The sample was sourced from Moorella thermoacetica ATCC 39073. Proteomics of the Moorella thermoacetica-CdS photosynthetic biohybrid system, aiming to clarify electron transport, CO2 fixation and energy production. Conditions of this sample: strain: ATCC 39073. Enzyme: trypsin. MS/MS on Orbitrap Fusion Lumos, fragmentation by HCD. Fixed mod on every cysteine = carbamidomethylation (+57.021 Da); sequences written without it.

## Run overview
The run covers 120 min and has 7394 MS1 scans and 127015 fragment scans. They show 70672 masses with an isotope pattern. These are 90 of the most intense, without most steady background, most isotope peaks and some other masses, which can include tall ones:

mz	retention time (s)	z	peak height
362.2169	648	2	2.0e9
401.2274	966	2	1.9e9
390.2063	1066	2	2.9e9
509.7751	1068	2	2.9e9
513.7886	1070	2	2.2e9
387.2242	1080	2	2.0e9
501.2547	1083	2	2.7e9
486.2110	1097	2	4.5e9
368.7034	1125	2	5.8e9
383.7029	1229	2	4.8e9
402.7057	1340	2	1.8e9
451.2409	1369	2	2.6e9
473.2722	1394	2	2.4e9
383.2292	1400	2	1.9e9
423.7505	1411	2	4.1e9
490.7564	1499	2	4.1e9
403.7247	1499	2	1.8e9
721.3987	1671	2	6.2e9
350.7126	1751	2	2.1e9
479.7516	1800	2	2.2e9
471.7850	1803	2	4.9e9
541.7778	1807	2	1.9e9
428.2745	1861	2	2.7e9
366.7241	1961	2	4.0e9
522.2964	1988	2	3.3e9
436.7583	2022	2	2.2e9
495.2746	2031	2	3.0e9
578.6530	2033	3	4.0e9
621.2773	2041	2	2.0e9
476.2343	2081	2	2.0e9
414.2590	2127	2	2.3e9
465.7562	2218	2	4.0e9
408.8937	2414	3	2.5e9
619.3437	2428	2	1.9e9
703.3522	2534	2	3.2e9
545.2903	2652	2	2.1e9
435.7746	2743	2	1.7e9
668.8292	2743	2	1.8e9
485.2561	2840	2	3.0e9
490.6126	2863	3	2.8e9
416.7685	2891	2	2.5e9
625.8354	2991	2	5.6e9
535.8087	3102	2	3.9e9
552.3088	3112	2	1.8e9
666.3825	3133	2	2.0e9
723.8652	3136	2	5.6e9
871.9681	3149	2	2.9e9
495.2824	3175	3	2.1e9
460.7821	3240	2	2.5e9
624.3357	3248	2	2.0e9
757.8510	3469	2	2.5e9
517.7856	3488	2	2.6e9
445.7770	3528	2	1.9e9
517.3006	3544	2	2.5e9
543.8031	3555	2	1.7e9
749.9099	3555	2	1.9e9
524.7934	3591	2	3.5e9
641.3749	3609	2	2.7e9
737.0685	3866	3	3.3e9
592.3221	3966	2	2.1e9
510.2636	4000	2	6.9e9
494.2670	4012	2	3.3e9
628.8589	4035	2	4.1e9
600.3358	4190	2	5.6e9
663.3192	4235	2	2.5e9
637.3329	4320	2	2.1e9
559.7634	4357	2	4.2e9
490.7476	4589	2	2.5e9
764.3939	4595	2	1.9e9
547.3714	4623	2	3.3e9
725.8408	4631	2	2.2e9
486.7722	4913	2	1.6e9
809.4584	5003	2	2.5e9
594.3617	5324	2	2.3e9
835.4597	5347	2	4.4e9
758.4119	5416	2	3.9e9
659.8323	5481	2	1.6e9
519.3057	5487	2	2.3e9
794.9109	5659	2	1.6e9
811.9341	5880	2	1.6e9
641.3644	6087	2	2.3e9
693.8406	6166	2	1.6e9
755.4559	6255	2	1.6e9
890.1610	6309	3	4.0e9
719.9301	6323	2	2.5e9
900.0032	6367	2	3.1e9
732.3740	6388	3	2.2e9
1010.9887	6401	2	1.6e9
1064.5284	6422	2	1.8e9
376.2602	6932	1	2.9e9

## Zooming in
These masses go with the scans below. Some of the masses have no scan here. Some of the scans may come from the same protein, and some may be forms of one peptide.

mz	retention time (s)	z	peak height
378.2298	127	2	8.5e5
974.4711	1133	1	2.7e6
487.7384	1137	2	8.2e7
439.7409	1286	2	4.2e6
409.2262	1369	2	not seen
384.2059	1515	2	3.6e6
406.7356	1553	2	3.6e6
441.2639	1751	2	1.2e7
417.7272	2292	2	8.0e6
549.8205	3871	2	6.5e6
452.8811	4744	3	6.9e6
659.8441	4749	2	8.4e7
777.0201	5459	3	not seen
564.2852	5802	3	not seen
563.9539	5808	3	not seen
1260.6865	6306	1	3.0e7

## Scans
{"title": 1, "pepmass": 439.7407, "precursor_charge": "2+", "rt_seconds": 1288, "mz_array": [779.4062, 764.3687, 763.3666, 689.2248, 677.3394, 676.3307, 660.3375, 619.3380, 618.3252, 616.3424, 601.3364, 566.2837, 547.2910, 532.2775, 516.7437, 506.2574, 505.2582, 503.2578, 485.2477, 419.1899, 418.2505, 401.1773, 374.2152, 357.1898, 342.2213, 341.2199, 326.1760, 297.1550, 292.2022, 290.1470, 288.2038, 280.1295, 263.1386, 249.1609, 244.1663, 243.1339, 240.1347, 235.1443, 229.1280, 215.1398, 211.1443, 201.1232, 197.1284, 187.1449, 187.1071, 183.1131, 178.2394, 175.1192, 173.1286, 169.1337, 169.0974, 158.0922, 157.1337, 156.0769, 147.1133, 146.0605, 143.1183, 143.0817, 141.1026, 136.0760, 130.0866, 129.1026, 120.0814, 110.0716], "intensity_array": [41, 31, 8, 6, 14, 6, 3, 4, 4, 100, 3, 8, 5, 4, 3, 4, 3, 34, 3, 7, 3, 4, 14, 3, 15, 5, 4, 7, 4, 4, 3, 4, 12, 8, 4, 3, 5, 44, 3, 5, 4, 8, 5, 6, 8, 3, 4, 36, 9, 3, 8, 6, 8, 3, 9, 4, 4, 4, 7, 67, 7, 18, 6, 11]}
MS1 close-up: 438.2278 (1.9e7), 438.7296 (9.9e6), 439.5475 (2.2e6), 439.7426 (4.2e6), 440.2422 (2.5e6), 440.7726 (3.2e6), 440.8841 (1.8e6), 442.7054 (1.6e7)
Assigned peaks: y5 616.3424; imm Y 136.0760; a2 235.1443; y6 779.4062; y1 175.1192; y4 503.2578; y3 374.2152; b2 263.1386; y1-NH3 158.0922; LE-CO internal 215.1398; y2-NH3 229.1280; y3-NH3 357.1898; LE internal 243.1339; y4-H2O 485.2477
Leading candidate: VYLEQAR
Match confidence: very high, 99%
Source protein: YacP-like NYN domain protein (Moth_2480, Q2RFM7)

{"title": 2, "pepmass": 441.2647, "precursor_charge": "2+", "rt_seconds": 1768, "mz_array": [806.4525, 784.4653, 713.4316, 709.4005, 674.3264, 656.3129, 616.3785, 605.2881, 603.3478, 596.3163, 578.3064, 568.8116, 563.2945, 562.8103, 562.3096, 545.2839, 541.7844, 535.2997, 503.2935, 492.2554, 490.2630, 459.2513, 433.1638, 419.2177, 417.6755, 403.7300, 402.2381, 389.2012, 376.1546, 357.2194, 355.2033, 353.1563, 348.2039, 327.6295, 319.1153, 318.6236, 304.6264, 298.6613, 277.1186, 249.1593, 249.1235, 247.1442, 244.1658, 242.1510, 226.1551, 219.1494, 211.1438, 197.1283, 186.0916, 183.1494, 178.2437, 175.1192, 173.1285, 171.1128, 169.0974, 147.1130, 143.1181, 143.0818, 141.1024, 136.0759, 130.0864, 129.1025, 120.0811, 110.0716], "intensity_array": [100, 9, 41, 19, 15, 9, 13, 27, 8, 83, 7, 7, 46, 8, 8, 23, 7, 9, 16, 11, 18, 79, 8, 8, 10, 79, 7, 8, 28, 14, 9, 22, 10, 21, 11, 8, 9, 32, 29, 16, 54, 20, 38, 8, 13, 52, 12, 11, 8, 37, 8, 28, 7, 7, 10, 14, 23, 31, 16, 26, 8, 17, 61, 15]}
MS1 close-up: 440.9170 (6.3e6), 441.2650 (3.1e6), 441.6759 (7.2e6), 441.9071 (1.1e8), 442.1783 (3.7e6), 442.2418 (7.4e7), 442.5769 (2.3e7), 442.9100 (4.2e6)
Assigned peaks: y6 713.4316; y1 175.1192; b5-NH3 490.2630; a2 141.1024; y4 503.2935; y6++ 357.2194; y5 616.3785; b2 169.0974; y7 784.4653
Leading candidate: PAPLQSLR
Match confidence: high, 90%
Source protein: Ribosome biogenesis GTPase A (Moth_0973, Q2RJV1)
Probable second peptide in the scan: AAVFEPIHGSAPK, 3+, precursor 441.91. Ions: b2 143.0818; y1 147.1130; b3 242.1510; y2 244.1658; y4 402.2381; y6 596.3163; y7 709.4005; y8 806.4525

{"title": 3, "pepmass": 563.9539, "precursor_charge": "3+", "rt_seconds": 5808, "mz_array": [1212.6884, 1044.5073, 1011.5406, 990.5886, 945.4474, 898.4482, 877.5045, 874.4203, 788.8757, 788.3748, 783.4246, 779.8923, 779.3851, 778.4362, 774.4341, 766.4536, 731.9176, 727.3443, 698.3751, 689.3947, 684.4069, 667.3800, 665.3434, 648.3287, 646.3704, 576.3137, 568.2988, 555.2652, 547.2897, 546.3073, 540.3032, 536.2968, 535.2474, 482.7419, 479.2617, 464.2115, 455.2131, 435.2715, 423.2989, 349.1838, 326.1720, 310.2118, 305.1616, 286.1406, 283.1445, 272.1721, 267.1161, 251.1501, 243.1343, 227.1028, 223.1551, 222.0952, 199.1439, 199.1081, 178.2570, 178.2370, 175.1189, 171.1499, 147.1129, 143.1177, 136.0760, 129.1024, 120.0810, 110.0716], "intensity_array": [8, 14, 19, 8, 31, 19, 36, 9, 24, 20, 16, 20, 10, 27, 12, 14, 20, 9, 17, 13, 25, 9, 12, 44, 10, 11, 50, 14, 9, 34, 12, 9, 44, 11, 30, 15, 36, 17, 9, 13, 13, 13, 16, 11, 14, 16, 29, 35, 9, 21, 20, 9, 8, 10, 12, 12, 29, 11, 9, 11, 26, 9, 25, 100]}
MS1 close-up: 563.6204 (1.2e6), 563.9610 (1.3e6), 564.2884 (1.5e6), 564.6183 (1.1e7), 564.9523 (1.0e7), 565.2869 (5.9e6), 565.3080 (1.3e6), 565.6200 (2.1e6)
Assigned peaks: imm H 110.0716; y1 175.1189; a2 267.1161; imm Y 136.0760; imm F 120.0810; y13++ 779.8923; y8 1011.5406; y7 898.4482; y12++ 698.3751; y2 272.1721; y6 783.4246; GDL internal 286.1406; y5 646.3704; y9-NH3++ 547.2897
Leading candidate: MYGDLVIDHFLNPR
Match confidence: very high, 99%
Source protein: Nitrogen-fixing NifU-like protein (Moth_1416, Q2RIL0)
Probable second peptide in the scan: EFLHEAFAVLADSSR, 3+, precursor 564.62. Ions: y3 349.1838; y4 464.2115; y5 535.2474; y6 648.3287; b6 727.3443; b8 945.4474

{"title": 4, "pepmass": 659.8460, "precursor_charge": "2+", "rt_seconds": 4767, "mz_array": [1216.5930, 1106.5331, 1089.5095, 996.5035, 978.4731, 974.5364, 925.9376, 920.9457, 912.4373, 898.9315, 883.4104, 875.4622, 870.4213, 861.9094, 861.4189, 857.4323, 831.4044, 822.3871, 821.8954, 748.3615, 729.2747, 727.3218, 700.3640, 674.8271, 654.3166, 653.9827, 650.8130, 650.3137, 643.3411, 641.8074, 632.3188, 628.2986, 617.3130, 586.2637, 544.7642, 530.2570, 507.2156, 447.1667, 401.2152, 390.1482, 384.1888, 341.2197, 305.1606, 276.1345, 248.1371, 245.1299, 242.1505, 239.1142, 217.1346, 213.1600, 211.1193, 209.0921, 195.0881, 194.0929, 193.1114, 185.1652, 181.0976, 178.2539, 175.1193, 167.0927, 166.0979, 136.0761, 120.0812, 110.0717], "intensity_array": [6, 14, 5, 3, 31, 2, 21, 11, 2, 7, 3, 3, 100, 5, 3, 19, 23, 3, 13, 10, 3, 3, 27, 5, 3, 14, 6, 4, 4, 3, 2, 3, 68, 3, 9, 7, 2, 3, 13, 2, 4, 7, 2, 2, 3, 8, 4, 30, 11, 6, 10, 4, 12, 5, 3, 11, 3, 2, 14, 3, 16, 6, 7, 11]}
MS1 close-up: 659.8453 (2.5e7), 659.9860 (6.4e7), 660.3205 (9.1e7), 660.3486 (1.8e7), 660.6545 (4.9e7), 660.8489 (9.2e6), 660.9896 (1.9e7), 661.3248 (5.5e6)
Assigned peaks: y8 978.4731; y6 700.3640; y7 831.4044; y1 175.1193; y9 1106.5331; y3 401.2152; a2 185.1652; y9-H2O++ 544.7642; b3 341.2197; imm F 120.0812; y4 530.2570; b2 213.1600; y9-NH3 1089.5095; y3-NH3 384.1888; y5 643.3411
Leading candidate: VLQFMGLEPER
Match confidence: very high, 99%
Source protein: Methyl-viologen-reducing hydrogenase, delta subunit (MOTE_12190, A0A1J5NL76, Neomoorella thermoacetica)

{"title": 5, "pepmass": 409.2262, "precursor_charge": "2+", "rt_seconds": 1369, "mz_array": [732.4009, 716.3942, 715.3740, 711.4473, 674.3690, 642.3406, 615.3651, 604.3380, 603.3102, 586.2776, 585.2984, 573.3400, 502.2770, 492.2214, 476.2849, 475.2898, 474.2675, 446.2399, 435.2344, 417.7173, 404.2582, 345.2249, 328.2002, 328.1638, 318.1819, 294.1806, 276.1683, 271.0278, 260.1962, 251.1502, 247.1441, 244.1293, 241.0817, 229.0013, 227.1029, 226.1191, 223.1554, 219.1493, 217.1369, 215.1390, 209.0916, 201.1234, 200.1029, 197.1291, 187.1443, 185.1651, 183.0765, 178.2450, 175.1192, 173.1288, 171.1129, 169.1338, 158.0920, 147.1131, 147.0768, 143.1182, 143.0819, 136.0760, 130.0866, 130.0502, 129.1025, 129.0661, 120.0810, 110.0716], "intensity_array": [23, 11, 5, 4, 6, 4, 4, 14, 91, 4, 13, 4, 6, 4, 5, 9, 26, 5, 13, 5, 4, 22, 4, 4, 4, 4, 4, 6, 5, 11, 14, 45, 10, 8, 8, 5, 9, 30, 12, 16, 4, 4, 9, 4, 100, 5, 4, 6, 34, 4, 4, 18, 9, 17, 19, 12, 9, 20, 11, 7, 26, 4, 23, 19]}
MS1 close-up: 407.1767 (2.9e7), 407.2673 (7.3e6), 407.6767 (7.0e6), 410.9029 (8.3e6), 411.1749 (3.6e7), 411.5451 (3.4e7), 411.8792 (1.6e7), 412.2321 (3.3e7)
Assigned peaks: a2 187.1443; y5 603.3102; y1 175.1192; y4 474.2675; y3 345.2249; b2 215.1390; y5-H2O 585.2984; y6 716.3942; y1-NH3 158.0920; b2-H2O 197.1291; y5-NH3 586.2776; y3-NH3 328.2002
Leading candidate: TLEEGLR
Match confidence: high, 95%
Source protein: Nitrogen-fixing NifU-like protein (Moth_1416, Q2RIL0)

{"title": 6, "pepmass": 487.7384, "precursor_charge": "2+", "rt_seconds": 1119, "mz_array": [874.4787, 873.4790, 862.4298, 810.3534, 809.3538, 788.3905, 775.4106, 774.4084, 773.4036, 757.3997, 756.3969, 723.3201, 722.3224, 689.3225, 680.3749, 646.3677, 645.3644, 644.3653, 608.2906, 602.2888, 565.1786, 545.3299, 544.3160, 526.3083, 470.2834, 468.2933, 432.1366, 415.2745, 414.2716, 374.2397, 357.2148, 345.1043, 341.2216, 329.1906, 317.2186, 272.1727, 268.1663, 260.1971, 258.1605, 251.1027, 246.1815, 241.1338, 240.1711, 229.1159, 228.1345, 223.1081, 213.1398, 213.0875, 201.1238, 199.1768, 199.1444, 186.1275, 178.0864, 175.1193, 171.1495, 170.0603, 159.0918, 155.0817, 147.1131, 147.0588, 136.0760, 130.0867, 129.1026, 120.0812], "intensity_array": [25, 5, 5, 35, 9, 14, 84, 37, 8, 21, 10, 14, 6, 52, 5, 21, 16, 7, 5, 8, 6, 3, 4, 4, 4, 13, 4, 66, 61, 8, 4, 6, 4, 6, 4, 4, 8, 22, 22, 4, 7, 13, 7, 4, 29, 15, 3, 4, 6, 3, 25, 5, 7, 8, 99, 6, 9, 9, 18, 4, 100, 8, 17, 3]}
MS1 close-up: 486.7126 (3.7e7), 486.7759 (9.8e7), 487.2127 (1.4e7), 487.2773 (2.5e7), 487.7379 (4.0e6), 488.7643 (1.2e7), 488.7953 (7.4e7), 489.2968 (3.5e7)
Assigned peaks: y7 689.3225; a2 258.1605; y8 788.3905; imm W 159.0918; y1 175.1193; y6 602.2888; y3 329.1906; y2 272.1727
Leading candidate: WVSGSEGPR
Match confidence: high, 90%
Source protein: Methyl-viologen-reducing hydrogenase, delta subunit (MOTE_12190, A0A1J5NL76, Neomoorella thermoacetica)

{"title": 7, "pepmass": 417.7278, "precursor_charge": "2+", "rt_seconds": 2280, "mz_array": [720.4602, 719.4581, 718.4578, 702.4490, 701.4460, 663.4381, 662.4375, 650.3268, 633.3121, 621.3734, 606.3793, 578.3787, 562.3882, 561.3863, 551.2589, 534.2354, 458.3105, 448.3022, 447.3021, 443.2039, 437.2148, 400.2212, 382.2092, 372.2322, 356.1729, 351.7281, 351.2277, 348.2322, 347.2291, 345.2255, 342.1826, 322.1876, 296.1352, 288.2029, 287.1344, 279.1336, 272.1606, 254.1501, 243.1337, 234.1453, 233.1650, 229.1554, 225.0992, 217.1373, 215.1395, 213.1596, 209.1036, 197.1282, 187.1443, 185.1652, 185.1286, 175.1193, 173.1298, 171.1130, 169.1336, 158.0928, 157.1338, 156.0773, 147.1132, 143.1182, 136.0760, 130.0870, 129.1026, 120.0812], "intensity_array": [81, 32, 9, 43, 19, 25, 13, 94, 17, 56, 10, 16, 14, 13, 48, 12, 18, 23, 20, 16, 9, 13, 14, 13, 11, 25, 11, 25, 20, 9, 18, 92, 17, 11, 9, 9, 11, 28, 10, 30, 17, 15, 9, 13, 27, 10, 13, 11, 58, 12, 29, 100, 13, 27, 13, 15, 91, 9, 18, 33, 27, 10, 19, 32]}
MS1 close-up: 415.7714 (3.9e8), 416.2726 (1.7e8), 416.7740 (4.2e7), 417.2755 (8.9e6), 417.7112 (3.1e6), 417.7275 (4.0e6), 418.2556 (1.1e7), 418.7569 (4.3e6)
Assigned peaks: y1 175.1193; y5 650.3268; y2 322.1876; a2 157.1338; y4 551.2589; imm F 120.0812; b2 185.1286; y1-NH3 158.0928; y6++ 382.2092; y4-NH3 534.2354; y3 437.2148
Leading candidate: ALVNDFR
Match confidence: very high, 99%
Source protein: Ribosome biogenesis GTPase A (Moth_0973, Q2RJV1)

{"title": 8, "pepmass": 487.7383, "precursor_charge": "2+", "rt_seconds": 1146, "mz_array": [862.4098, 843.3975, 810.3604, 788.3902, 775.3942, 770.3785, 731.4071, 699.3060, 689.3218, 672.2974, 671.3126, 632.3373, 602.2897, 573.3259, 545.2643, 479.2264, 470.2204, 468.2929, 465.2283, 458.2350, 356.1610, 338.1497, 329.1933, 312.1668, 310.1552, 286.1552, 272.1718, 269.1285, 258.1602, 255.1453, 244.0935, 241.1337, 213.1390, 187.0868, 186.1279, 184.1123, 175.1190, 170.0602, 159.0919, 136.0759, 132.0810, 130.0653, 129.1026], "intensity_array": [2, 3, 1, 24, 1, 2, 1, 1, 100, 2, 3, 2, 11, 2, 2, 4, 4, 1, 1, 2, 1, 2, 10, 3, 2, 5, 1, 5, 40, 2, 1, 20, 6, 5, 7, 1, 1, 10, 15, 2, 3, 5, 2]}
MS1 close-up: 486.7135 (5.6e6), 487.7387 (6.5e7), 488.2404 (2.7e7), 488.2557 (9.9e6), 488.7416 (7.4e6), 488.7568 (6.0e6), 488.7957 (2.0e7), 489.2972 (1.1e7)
Same precursor as scan 6 and at about the same time. The peaks in common include scan 6's y1, y2, y3, y6, y7 and y8.
Assigned peaks: y7 689.3218; a2 258.1602; y8 788.3902; imm W 159.0919; y6 602.2897; y3 329.1933; b2 286.1552; precursor-NH3++ 479.2264; y3-NH3 312.1668; y7-H2O 671.3126; y2-NH3 255.1453; y4 458.2350; y5 545.2643; y7-NH3 672.2974; y8-H2O 770.3785; y1 175.1190; y2 272.1718
Leading candidate: WVSGSEGPR
Match confidence: very high, 99%
Source protein: Methyl-viologen-reducing hydrogenase, delta subunit (MOTE_12190, A0A1J5NL76, Neomoorella thermoacetica)

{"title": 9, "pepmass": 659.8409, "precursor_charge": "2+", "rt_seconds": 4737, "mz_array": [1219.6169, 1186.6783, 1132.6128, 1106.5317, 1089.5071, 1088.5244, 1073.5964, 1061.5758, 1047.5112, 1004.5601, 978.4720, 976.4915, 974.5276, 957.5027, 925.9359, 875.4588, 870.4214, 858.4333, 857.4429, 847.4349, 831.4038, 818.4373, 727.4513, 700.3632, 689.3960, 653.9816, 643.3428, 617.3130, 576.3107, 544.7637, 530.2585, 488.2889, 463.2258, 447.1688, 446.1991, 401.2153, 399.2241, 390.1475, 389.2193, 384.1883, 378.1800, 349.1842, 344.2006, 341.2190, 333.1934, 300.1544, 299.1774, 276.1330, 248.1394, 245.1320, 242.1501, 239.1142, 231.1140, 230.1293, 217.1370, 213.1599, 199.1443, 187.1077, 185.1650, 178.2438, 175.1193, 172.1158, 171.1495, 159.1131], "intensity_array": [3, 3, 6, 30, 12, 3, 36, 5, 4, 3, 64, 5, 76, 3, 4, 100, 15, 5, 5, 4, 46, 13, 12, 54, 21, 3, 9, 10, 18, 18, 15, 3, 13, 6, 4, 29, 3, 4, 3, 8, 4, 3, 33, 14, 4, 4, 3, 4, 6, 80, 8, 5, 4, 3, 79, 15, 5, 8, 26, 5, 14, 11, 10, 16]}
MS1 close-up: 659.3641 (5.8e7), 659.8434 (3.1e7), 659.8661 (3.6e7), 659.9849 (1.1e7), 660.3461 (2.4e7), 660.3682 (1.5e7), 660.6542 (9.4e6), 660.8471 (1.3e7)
Same precursor as scan 4 and at about the same time. The peaks in common include that scan's y1, y3, y4, y5, y6, y7, y8 and y9.
Assigned peaks: y8 978.4720; y6 700.3632; y7 831.4038; y9 1106.5317; y3 401.2153; a2 185.1650; y9-H2O++ 544.7637; b2 213.1599; y4 530.2585; b3 341.2190; y1 175.1193; y9-NH3 1089.5071; y5 643.3428; y3-NH3 384.1883; GLE internal 300.1544; LQF internal 389.2193; b4 488.2889; y9-H2O 1088.5244; y10 1219.6169
Leading candidate: VLQFMGLEPER
Match confidence: high, 90%
Source protein: Methyl-viologen-reducing hydrogenase, delta subunit (MOTE_12190, A0A1J5NL76, Neomoorella thermoacetica)
Probable second peptide in the scan: MLVVGELINSSR, 2+, precursor 659.36. Ions: b2 245.1320; b3 344.2006; y3 349.1842; y4 463.2258; y5 576.3107; y6 689.3960; y7 818.4373; y8 875.4588; y9 974.5276; y10 1073.5964; y11 1186.6783

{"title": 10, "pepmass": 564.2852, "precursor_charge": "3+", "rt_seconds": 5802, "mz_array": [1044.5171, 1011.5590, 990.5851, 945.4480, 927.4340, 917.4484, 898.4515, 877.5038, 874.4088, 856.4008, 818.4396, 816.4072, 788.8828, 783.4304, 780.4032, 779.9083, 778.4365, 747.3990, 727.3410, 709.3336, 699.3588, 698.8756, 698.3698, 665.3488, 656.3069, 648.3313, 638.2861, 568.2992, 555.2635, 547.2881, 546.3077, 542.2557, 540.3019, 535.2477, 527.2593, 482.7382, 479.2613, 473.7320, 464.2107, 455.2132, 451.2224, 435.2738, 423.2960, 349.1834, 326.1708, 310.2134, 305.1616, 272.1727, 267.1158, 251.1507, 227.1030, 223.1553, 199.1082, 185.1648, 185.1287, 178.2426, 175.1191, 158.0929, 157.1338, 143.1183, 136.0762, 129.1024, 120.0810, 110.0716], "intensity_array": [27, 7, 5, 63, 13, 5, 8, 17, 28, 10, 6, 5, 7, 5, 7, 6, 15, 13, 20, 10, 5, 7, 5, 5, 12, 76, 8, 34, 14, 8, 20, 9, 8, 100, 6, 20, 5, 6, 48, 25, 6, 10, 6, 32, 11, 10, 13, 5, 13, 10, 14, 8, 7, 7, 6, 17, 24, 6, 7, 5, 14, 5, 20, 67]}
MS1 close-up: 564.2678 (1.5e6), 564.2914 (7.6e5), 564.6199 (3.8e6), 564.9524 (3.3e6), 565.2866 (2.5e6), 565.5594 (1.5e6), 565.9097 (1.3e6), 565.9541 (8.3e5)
Assigned peaks: imm H 110.0716; y1 175.1191; imm F 120.0810; imm Y 136.0762; a2 267.1158; y7 898.4515; y9-NH3++ 547.2881; y13++ isotope 780.4032; y12++ isotope 698.8756; y13++ 779.9083; y1-NH3 158.0929; y12++ 698.3698; y6 783.4304; y2 272.1727
Leading candidate: MYGDLVIDHFLNPR selected as M+1
Match confidence: moderate, 65%
Source protein: Nitrogen-fixing NifU-like protein (Moth_1416, Q2RIL0), if the peptide is right

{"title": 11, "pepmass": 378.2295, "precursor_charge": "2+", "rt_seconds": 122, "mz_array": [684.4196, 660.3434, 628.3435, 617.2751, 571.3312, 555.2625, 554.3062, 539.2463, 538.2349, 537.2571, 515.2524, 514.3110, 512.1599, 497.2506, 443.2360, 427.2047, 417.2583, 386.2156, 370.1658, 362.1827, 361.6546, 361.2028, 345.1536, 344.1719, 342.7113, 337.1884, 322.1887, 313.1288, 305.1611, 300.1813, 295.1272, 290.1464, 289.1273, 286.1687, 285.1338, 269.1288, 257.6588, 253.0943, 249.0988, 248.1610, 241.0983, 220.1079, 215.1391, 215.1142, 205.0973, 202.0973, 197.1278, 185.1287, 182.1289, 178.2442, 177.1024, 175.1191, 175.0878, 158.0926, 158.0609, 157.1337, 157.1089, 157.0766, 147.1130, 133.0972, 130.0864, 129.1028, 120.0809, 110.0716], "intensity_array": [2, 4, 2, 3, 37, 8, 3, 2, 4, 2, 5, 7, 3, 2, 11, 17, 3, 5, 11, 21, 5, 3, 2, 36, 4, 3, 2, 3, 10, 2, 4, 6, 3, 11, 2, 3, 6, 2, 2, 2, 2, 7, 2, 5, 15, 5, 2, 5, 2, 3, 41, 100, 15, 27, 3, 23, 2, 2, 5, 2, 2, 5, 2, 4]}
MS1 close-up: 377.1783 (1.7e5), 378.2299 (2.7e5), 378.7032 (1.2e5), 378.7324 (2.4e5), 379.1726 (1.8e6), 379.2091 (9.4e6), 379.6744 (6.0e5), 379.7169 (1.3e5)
Assigned peaks: y5 571.3312; a2 157.1337; y5++ 286.1687; y4 514.3110; y4++ 257.6588; y1 147.1130; y1-H2O 129.1028; b2 185.1287; y6++ 342.7113; y5-NH3 554.3062; y3 417.2583; y1-NH3 130.0864; y6 684.4196
Leading candidate: ALGPNRK
Match confidence: very high, 98%
Source protein: Methyl-viologen-reducing hydrogenase, delta subunit (MOTE_12190, A0A1J5NL76, Neomoorella thermoacetica)

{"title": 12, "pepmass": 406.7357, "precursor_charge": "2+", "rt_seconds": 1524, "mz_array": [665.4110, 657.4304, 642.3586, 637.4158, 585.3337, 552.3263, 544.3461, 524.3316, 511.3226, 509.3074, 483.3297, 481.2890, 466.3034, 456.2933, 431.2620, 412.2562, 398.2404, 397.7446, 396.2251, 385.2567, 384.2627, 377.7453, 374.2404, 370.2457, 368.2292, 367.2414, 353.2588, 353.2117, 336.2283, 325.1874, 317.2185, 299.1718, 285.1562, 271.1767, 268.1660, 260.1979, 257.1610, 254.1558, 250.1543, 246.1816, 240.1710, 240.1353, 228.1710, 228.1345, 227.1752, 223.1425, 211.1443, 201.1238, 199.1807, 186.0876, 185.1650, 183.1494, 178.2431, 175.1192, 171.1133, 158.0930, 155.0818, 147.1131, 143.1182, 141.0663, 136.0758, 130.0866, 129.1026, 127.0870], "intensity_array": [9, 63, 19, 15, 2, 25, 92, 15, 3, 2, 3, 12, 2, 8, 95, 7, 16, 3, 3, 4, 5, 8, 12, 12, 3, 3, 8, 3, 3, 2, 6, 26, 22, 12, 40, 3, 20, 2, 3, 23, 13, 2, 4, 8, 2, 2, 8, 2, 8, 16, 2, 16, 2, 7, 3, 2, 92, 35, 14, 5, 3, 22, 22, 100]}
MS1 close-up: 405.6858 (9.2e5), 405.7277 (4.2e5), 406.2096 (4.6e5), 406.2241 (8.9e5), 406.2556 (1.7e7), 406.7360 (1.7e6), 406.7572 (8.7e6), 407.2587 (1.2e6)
Assigned peaks: y6 642.3586; a2 143.1182; y2-NH3 271.1767; b3 228.1345; y4 456.2933; y1 175.1192; y3 385.2567; b2 171.1133; y3-NH3 368.2292; y1-NH3 158.0930; y5 585.3337
Leading candidate: GLGEAPLR
Match confidence: high, 90%
Source protein: Ribosome biogenesis GTPase A (Moth_0973, Q2RJV1)
Probable second peptide in the scan: GPLIGGAVK, 2+, precursor 406.26. Ions: y1 147.1131; b2 155.0818; y2 246.1816; b3 268.1660; y3 317.2185; y4 374.2404; y5 431.2620; y6 544.3461; y7 657.4304

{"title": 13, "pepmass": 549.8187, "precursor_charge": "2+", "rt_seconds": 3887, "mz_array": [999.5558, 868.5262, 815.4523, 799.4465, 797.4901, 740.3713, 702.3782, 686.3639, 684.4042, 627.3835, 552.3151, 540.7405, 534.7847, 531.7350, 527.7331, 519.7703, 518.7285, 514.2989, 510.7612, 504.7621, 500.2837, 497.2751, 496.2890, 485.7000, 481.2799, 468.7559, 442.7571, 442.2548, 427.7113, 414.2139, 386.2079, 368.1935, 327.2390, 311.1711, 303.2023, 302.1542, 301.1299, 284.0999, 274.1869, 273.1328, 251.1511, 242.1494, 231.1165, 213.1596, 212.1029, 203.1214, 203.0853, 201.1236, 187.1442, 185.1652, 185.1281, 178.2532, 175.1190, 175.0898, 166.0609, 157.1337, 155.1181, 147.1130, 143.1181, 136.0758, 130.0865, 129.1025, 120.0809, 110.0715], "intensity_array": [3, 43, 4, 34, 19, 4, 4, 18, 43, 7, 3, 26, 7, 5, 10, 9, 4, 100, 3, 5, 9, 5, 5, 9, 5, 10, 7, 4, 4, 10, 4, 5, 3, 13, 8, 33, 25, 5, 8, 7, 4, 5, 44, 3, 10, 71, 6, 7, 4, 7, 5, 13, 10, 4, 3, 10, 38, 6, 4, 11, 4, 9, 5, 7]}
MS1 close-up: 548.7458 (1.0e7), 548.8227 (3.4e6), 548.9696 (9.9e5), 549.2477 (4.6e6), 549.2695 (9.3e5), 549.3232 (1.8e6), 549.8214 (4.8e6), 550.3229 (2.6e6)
Assigned peaks: y5 514.2989; a2 203.1214; b2 231.1165; y9 868.5262; y7 684.4042; b3 302.1542; y8 797.4901; PNV internal 311.1711; PN internal 212.1029; AL-CO internal 157.1337; y1-H2O 129.1025; y10++ 500.2837; y3 303.2023; y6 627.3835; y1 147.1130; MA internal 203.0853; PNVG internal 368.1935; ALG internal 242.1494; y5-NH3 497.2751; AL internal 185.1281; y1-NH3 130.0865; MA-CO internal 175.0898
Leading candidate: VMALGIPNVGK
Match confidence: very high, 99%
Source protein: Ribosome biogenesis GTPase A (Moth_0973, Q2RJV1)

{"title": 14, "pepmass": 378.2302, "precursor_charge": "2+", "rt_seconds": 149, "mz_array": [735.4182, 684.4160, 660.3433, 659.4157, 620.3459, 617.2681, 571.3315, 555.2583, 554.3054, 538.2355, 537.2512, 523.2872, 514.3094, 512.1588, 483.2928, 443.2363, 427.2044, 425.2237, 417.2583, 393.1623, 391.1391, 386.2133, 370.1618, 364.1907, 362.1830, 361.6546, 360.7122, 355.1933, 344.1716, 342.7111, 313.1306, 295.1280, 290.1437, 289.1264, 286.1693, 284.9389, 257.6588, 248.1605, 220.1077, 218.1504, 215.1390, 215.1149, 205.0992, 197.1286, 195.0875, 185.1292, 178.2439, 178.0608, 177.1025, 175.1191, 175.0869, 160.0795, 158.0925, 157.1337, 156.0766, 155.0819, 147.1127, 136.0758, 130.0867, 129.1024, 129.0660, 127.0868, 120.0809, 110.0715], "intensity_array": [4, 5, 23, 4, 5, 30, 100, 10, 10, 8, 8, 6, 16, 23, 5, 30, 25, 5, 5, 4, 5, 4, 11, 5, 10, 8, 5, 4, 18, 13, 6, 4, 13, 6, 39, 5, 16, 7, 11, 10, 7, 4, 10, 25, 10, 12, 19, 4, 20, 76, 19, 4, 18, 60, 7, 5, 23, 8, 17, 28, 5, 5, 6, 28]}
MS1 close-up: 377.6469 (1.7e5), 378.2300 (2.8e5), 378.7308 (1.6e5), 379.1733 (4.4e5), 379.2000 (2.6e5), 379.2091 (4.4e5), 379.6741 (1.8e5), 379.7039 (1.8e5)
Same precursor as scan 11 and at about the same time. Recurring here: scan 11's y1, y3, y4, y4++, y5, y5++, y6 and y6++.
Assigned peaks: y5 571.3315; a2 157.1337; y5++ 286.1693; y1-H2O 129.1024; y1 147.1127; y1-NH3 130.0867; y4++ 257.6588; y4 514.3094; y6++ 342.7111; b2 185.1292; y5-NH3 554.3054; y3 417.2583; GPNR internal 425.2237; y6 684.4160
Leading candidate: ALGPNRK
Match confidence: high, 95%
Source protein: Methyl-viologen-reducing hydrogenase, delta subunit (MOTE_12190, A0A1J5NL76, Neomoorella thermoacetica)

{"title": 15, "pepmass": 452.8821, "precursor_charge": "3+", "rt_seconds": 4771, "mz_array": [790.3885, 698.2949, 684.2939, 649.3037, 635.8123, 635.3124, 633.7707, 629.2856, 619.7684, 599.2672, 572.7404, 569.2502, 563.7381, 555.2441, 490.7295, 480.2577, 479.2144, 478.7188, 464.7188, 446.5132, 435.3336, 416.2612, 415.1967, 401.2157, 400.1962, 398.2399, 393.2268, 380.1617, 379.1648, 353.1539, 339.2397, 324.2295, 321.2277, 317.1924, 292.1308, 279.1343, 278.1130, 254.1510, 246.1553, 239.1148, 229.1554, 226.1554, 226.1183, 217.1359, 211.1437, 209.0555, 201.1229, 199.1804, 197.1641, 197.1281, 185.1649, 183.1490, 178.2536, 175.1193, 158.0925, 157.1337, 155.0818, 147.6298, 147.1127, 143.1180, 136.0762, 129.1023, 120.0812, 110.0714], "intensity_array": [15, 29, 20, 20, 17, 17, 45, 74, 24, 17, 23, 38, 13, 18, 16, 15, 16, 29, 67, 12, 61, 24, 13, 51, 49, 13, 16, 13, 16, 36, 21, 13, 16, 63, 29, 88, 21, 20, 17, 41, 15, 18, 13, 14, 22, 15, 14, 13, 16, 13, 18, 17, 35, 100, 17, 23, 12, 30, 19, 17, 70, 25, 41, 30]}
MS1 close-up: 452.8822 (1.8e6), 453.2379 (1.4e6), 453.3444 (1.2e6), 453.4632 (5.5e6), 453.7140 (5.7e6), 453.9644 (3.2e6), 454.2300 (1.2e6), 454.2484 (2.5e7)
Assigned peaks: y1 175.1193; y10++ 629.2856; y3 401.2157; imm F 120.0812; y9++ 572.7404; a2 185.1649; y1-NH3 158.0925; y9-H2O++ 563.7381
Leading candidate: VLQFMGLEPER with a calcium ion in place of two protons (+37.947 Da) (unlocalised)
Match confidence: low, 40%
Source protein: Methyl-viologen-reducing hydrogenase, delta subunit (MOTE_12190, A0A1J5NL76, Neomoorella thermoacetica), if the peptide is right

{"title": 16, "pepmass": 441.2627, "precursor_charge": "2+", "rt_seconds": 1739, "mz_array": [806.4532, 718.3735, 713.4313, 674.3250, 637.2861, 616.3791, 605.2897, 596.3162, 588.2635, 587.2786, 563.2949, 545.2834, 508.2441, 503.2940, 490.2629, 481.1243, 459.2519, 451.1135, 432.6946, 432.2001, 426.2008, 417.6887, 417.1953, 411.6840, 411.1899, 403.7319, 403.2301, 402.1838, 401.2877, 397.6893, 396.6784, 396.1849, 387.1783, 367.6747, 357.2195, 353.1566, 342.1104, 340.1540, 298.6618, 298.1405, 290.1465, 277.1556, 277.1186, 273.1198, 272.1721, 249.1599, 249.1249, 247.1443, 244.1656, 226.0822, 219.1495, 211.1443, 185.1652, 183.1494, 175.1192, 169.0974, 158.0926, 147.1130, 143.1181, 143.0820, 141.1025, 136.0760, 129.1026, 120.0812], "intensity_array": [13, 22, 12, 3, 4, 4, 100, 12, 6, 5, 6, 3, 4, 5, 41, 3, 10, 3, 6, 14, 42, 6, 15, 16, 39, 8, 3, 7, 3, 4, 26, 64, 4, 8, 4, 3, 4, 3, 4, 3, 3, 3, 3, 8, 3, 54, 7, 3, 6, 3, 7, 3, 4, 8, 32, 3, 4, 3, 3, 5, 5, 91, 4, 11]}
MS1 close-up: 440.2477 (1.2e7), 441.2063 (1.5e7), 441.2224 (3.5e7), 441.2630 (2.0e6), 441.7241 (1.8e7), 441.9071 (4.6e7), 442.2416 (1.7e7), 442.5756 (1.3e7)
Same precursor as scan 2 and at about the same time. Recurring here: that scan's b2, y1, y4, y5, y6 and y6++.
Assigned peaks: b5-NH3 490.2629; y1 175.1192; y6 713.4313; a2 141.1025; y4 503.2940; y5 616.3791; y1-NH3 158.0926; y6++ 357.2195; b2 169.0974
Leading candidate: PAPLQSLR
Match confidence: high, 90%
Source protein: Ribosome biogenesis GTPase A (Moth_0973, Q2RJV1)

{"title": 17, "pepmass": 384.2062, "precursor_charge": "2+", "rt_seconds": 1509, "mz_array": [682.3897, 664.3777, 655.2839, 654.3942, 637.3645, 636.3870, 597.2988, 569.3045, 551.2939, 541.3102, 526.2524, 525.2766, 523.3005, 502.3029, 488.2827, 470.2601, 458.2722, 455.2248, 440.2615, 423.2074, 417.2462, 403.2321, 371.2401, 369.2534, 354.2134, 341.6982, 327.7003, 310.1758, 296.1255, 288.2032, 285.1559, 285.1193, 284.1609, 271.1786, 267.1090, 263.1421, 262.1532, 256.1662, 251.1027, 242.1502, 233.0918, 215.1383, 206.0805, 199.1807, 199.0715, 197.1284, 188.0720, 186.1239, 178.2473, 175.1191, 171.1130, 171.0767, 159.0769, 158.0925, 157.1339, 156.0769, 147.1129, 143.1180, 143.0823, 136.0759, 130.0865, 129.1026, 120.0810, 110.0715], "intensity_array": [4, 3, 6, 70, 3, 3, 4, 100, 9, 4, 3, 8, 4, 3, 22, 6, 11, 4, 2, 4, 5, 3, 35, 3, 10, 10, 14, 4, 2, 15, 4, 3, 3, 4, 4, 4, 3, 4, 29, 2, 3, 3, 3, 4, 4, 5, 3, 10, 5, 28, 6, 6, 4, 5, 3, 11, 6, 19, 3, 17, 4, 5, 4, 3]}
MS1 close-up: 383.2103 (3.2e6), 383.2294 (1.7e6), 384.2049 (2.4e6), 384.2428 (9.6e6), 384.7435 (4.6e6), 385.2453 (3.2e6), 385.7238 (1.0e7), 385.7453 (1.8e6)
Assigned peaks: no assignments
Leading candidate: not identified

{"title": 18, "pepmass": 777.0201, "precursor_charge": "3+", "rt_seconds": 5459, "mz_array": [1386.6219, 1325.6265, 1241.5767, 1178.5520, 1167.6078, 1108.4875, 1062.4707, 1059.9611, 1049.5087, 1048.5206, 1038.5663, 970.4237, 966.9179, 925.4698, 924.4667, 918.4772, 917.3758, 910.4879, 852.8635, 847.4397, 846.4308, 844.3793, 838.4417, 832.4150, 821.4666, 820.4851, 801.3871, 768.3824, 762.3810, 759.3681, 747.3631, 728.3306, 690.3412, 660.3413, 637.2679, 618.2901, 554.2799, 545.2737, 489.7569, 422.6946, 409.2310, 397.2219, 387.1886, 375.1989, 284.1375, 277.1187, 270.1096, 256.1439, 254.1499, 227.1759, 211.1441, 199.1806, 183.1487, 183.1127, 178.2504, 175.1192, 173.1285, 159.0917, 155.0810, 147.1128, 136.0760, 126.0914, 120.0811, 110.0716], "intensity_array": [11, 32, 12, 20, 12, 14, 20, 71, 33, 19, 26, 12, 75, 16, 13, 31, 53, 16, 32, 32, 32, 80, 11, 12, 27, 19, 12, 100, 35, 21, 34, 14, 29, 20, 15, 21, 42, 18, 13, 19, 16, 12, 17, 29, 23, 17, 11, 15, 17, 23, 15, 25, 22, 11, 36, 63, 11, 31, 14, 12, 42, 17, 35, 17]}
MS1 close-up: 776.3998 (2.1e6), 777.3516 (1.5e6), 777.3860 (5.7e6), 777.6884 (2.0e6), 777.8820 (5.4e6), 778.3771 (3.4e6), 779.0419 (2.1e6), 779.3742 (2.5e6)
Assigned peaks: no assignments
Leading candidate: unidentified

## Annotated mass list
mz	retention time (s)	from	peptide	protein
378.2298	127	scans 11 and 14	ALGPNRK	Methyl-viologen-reducing hydrogenase, delta subunit (A0A1J5NL76)
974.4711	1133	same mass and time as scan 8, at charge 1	WVSGSEGPR	Methyl-viologen-reducing hydrogenase, delta subunit (A0A1J5NL76)
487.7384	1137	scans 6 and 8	WVSGSEGPR	Methyl-viologen-reducing hydrogenase, delta subunit (A0A1J5NL76)
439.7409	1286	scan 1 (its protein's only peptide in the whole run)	VYLEQAR	YacP-like NYN domain protein (Q2RFM7) (rests on one peptide)
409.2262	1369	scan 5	TLEEGLR	Nitrogen-fixing NifU-like protein (Q2RIL0)
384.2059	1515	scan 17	unknown	-
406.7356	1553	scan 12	GLGEAPLR	Ribosome biogenesis GTPase A (Q2RJV1)
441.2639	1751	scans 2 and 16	PAPLQSLR	Ribosome biogenesis GTPase A (Q2RJV1)
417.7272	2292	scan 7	ALVNDFR	Ribosome biogenesis GTPase A (Q2RJV1)
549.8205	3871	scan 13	VMALGIPNVGK	Ribosome biogenesis GTPase A (Q2RJV1)
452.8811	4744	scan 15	VLQFMGLEPER, carrying a calcium ion in place of two protons (+37.947 Da) at an undetermined site (only a guess)	Methyl-viologen-reducing hydrogenase, delta subunit (A0A1J5NL76), if the peptide is right
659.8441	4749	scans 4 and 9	VLQFMGLEPER	Methyl-viologen-reducing hydrogenase, delta subunit (A0A1J5NL76)
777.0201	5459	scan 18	unknown	-
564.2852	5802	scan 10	MYGDLVIDHFLNPR selected as M+1 (uncertain)	Nitrogen-fixing NifU-like protein (Q2RIL0), if the peptide is right
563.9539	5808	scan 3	MYGDLVIDHFLNPR	Nitrogen-fixing NifU-like protein (Q2RIL0)
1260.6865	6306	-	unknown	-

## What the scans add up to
- Scans 2, 7, 12, 13 and 16: 4 peptides of Ribosome biogenesis GTPase A (Moth_0973, Q2RJV1). These scans cover residues 2-9, 106-124 and 252-258 of its 270 residues.
- Scans 3 and 5: 2 peptides of Nitrogen-fixing NifU-like protein (Moth_1416, Q2RIL0). These scans cover residues 1-14 and 76-82 of its 139 residues. Scan 10 may belong here too.
- Scans 4, 6, 8, 9, 11 and 14: 3 peptides of Methyl-viologen-reducing hydrogenase, delta subunit (MOTE_12190, A0A1J5NL76, Neomoorella thermoacetica). These scans cover residues 4-14, 19-27 and 41-47 of its 52 residues. Scan 15 may belong here too.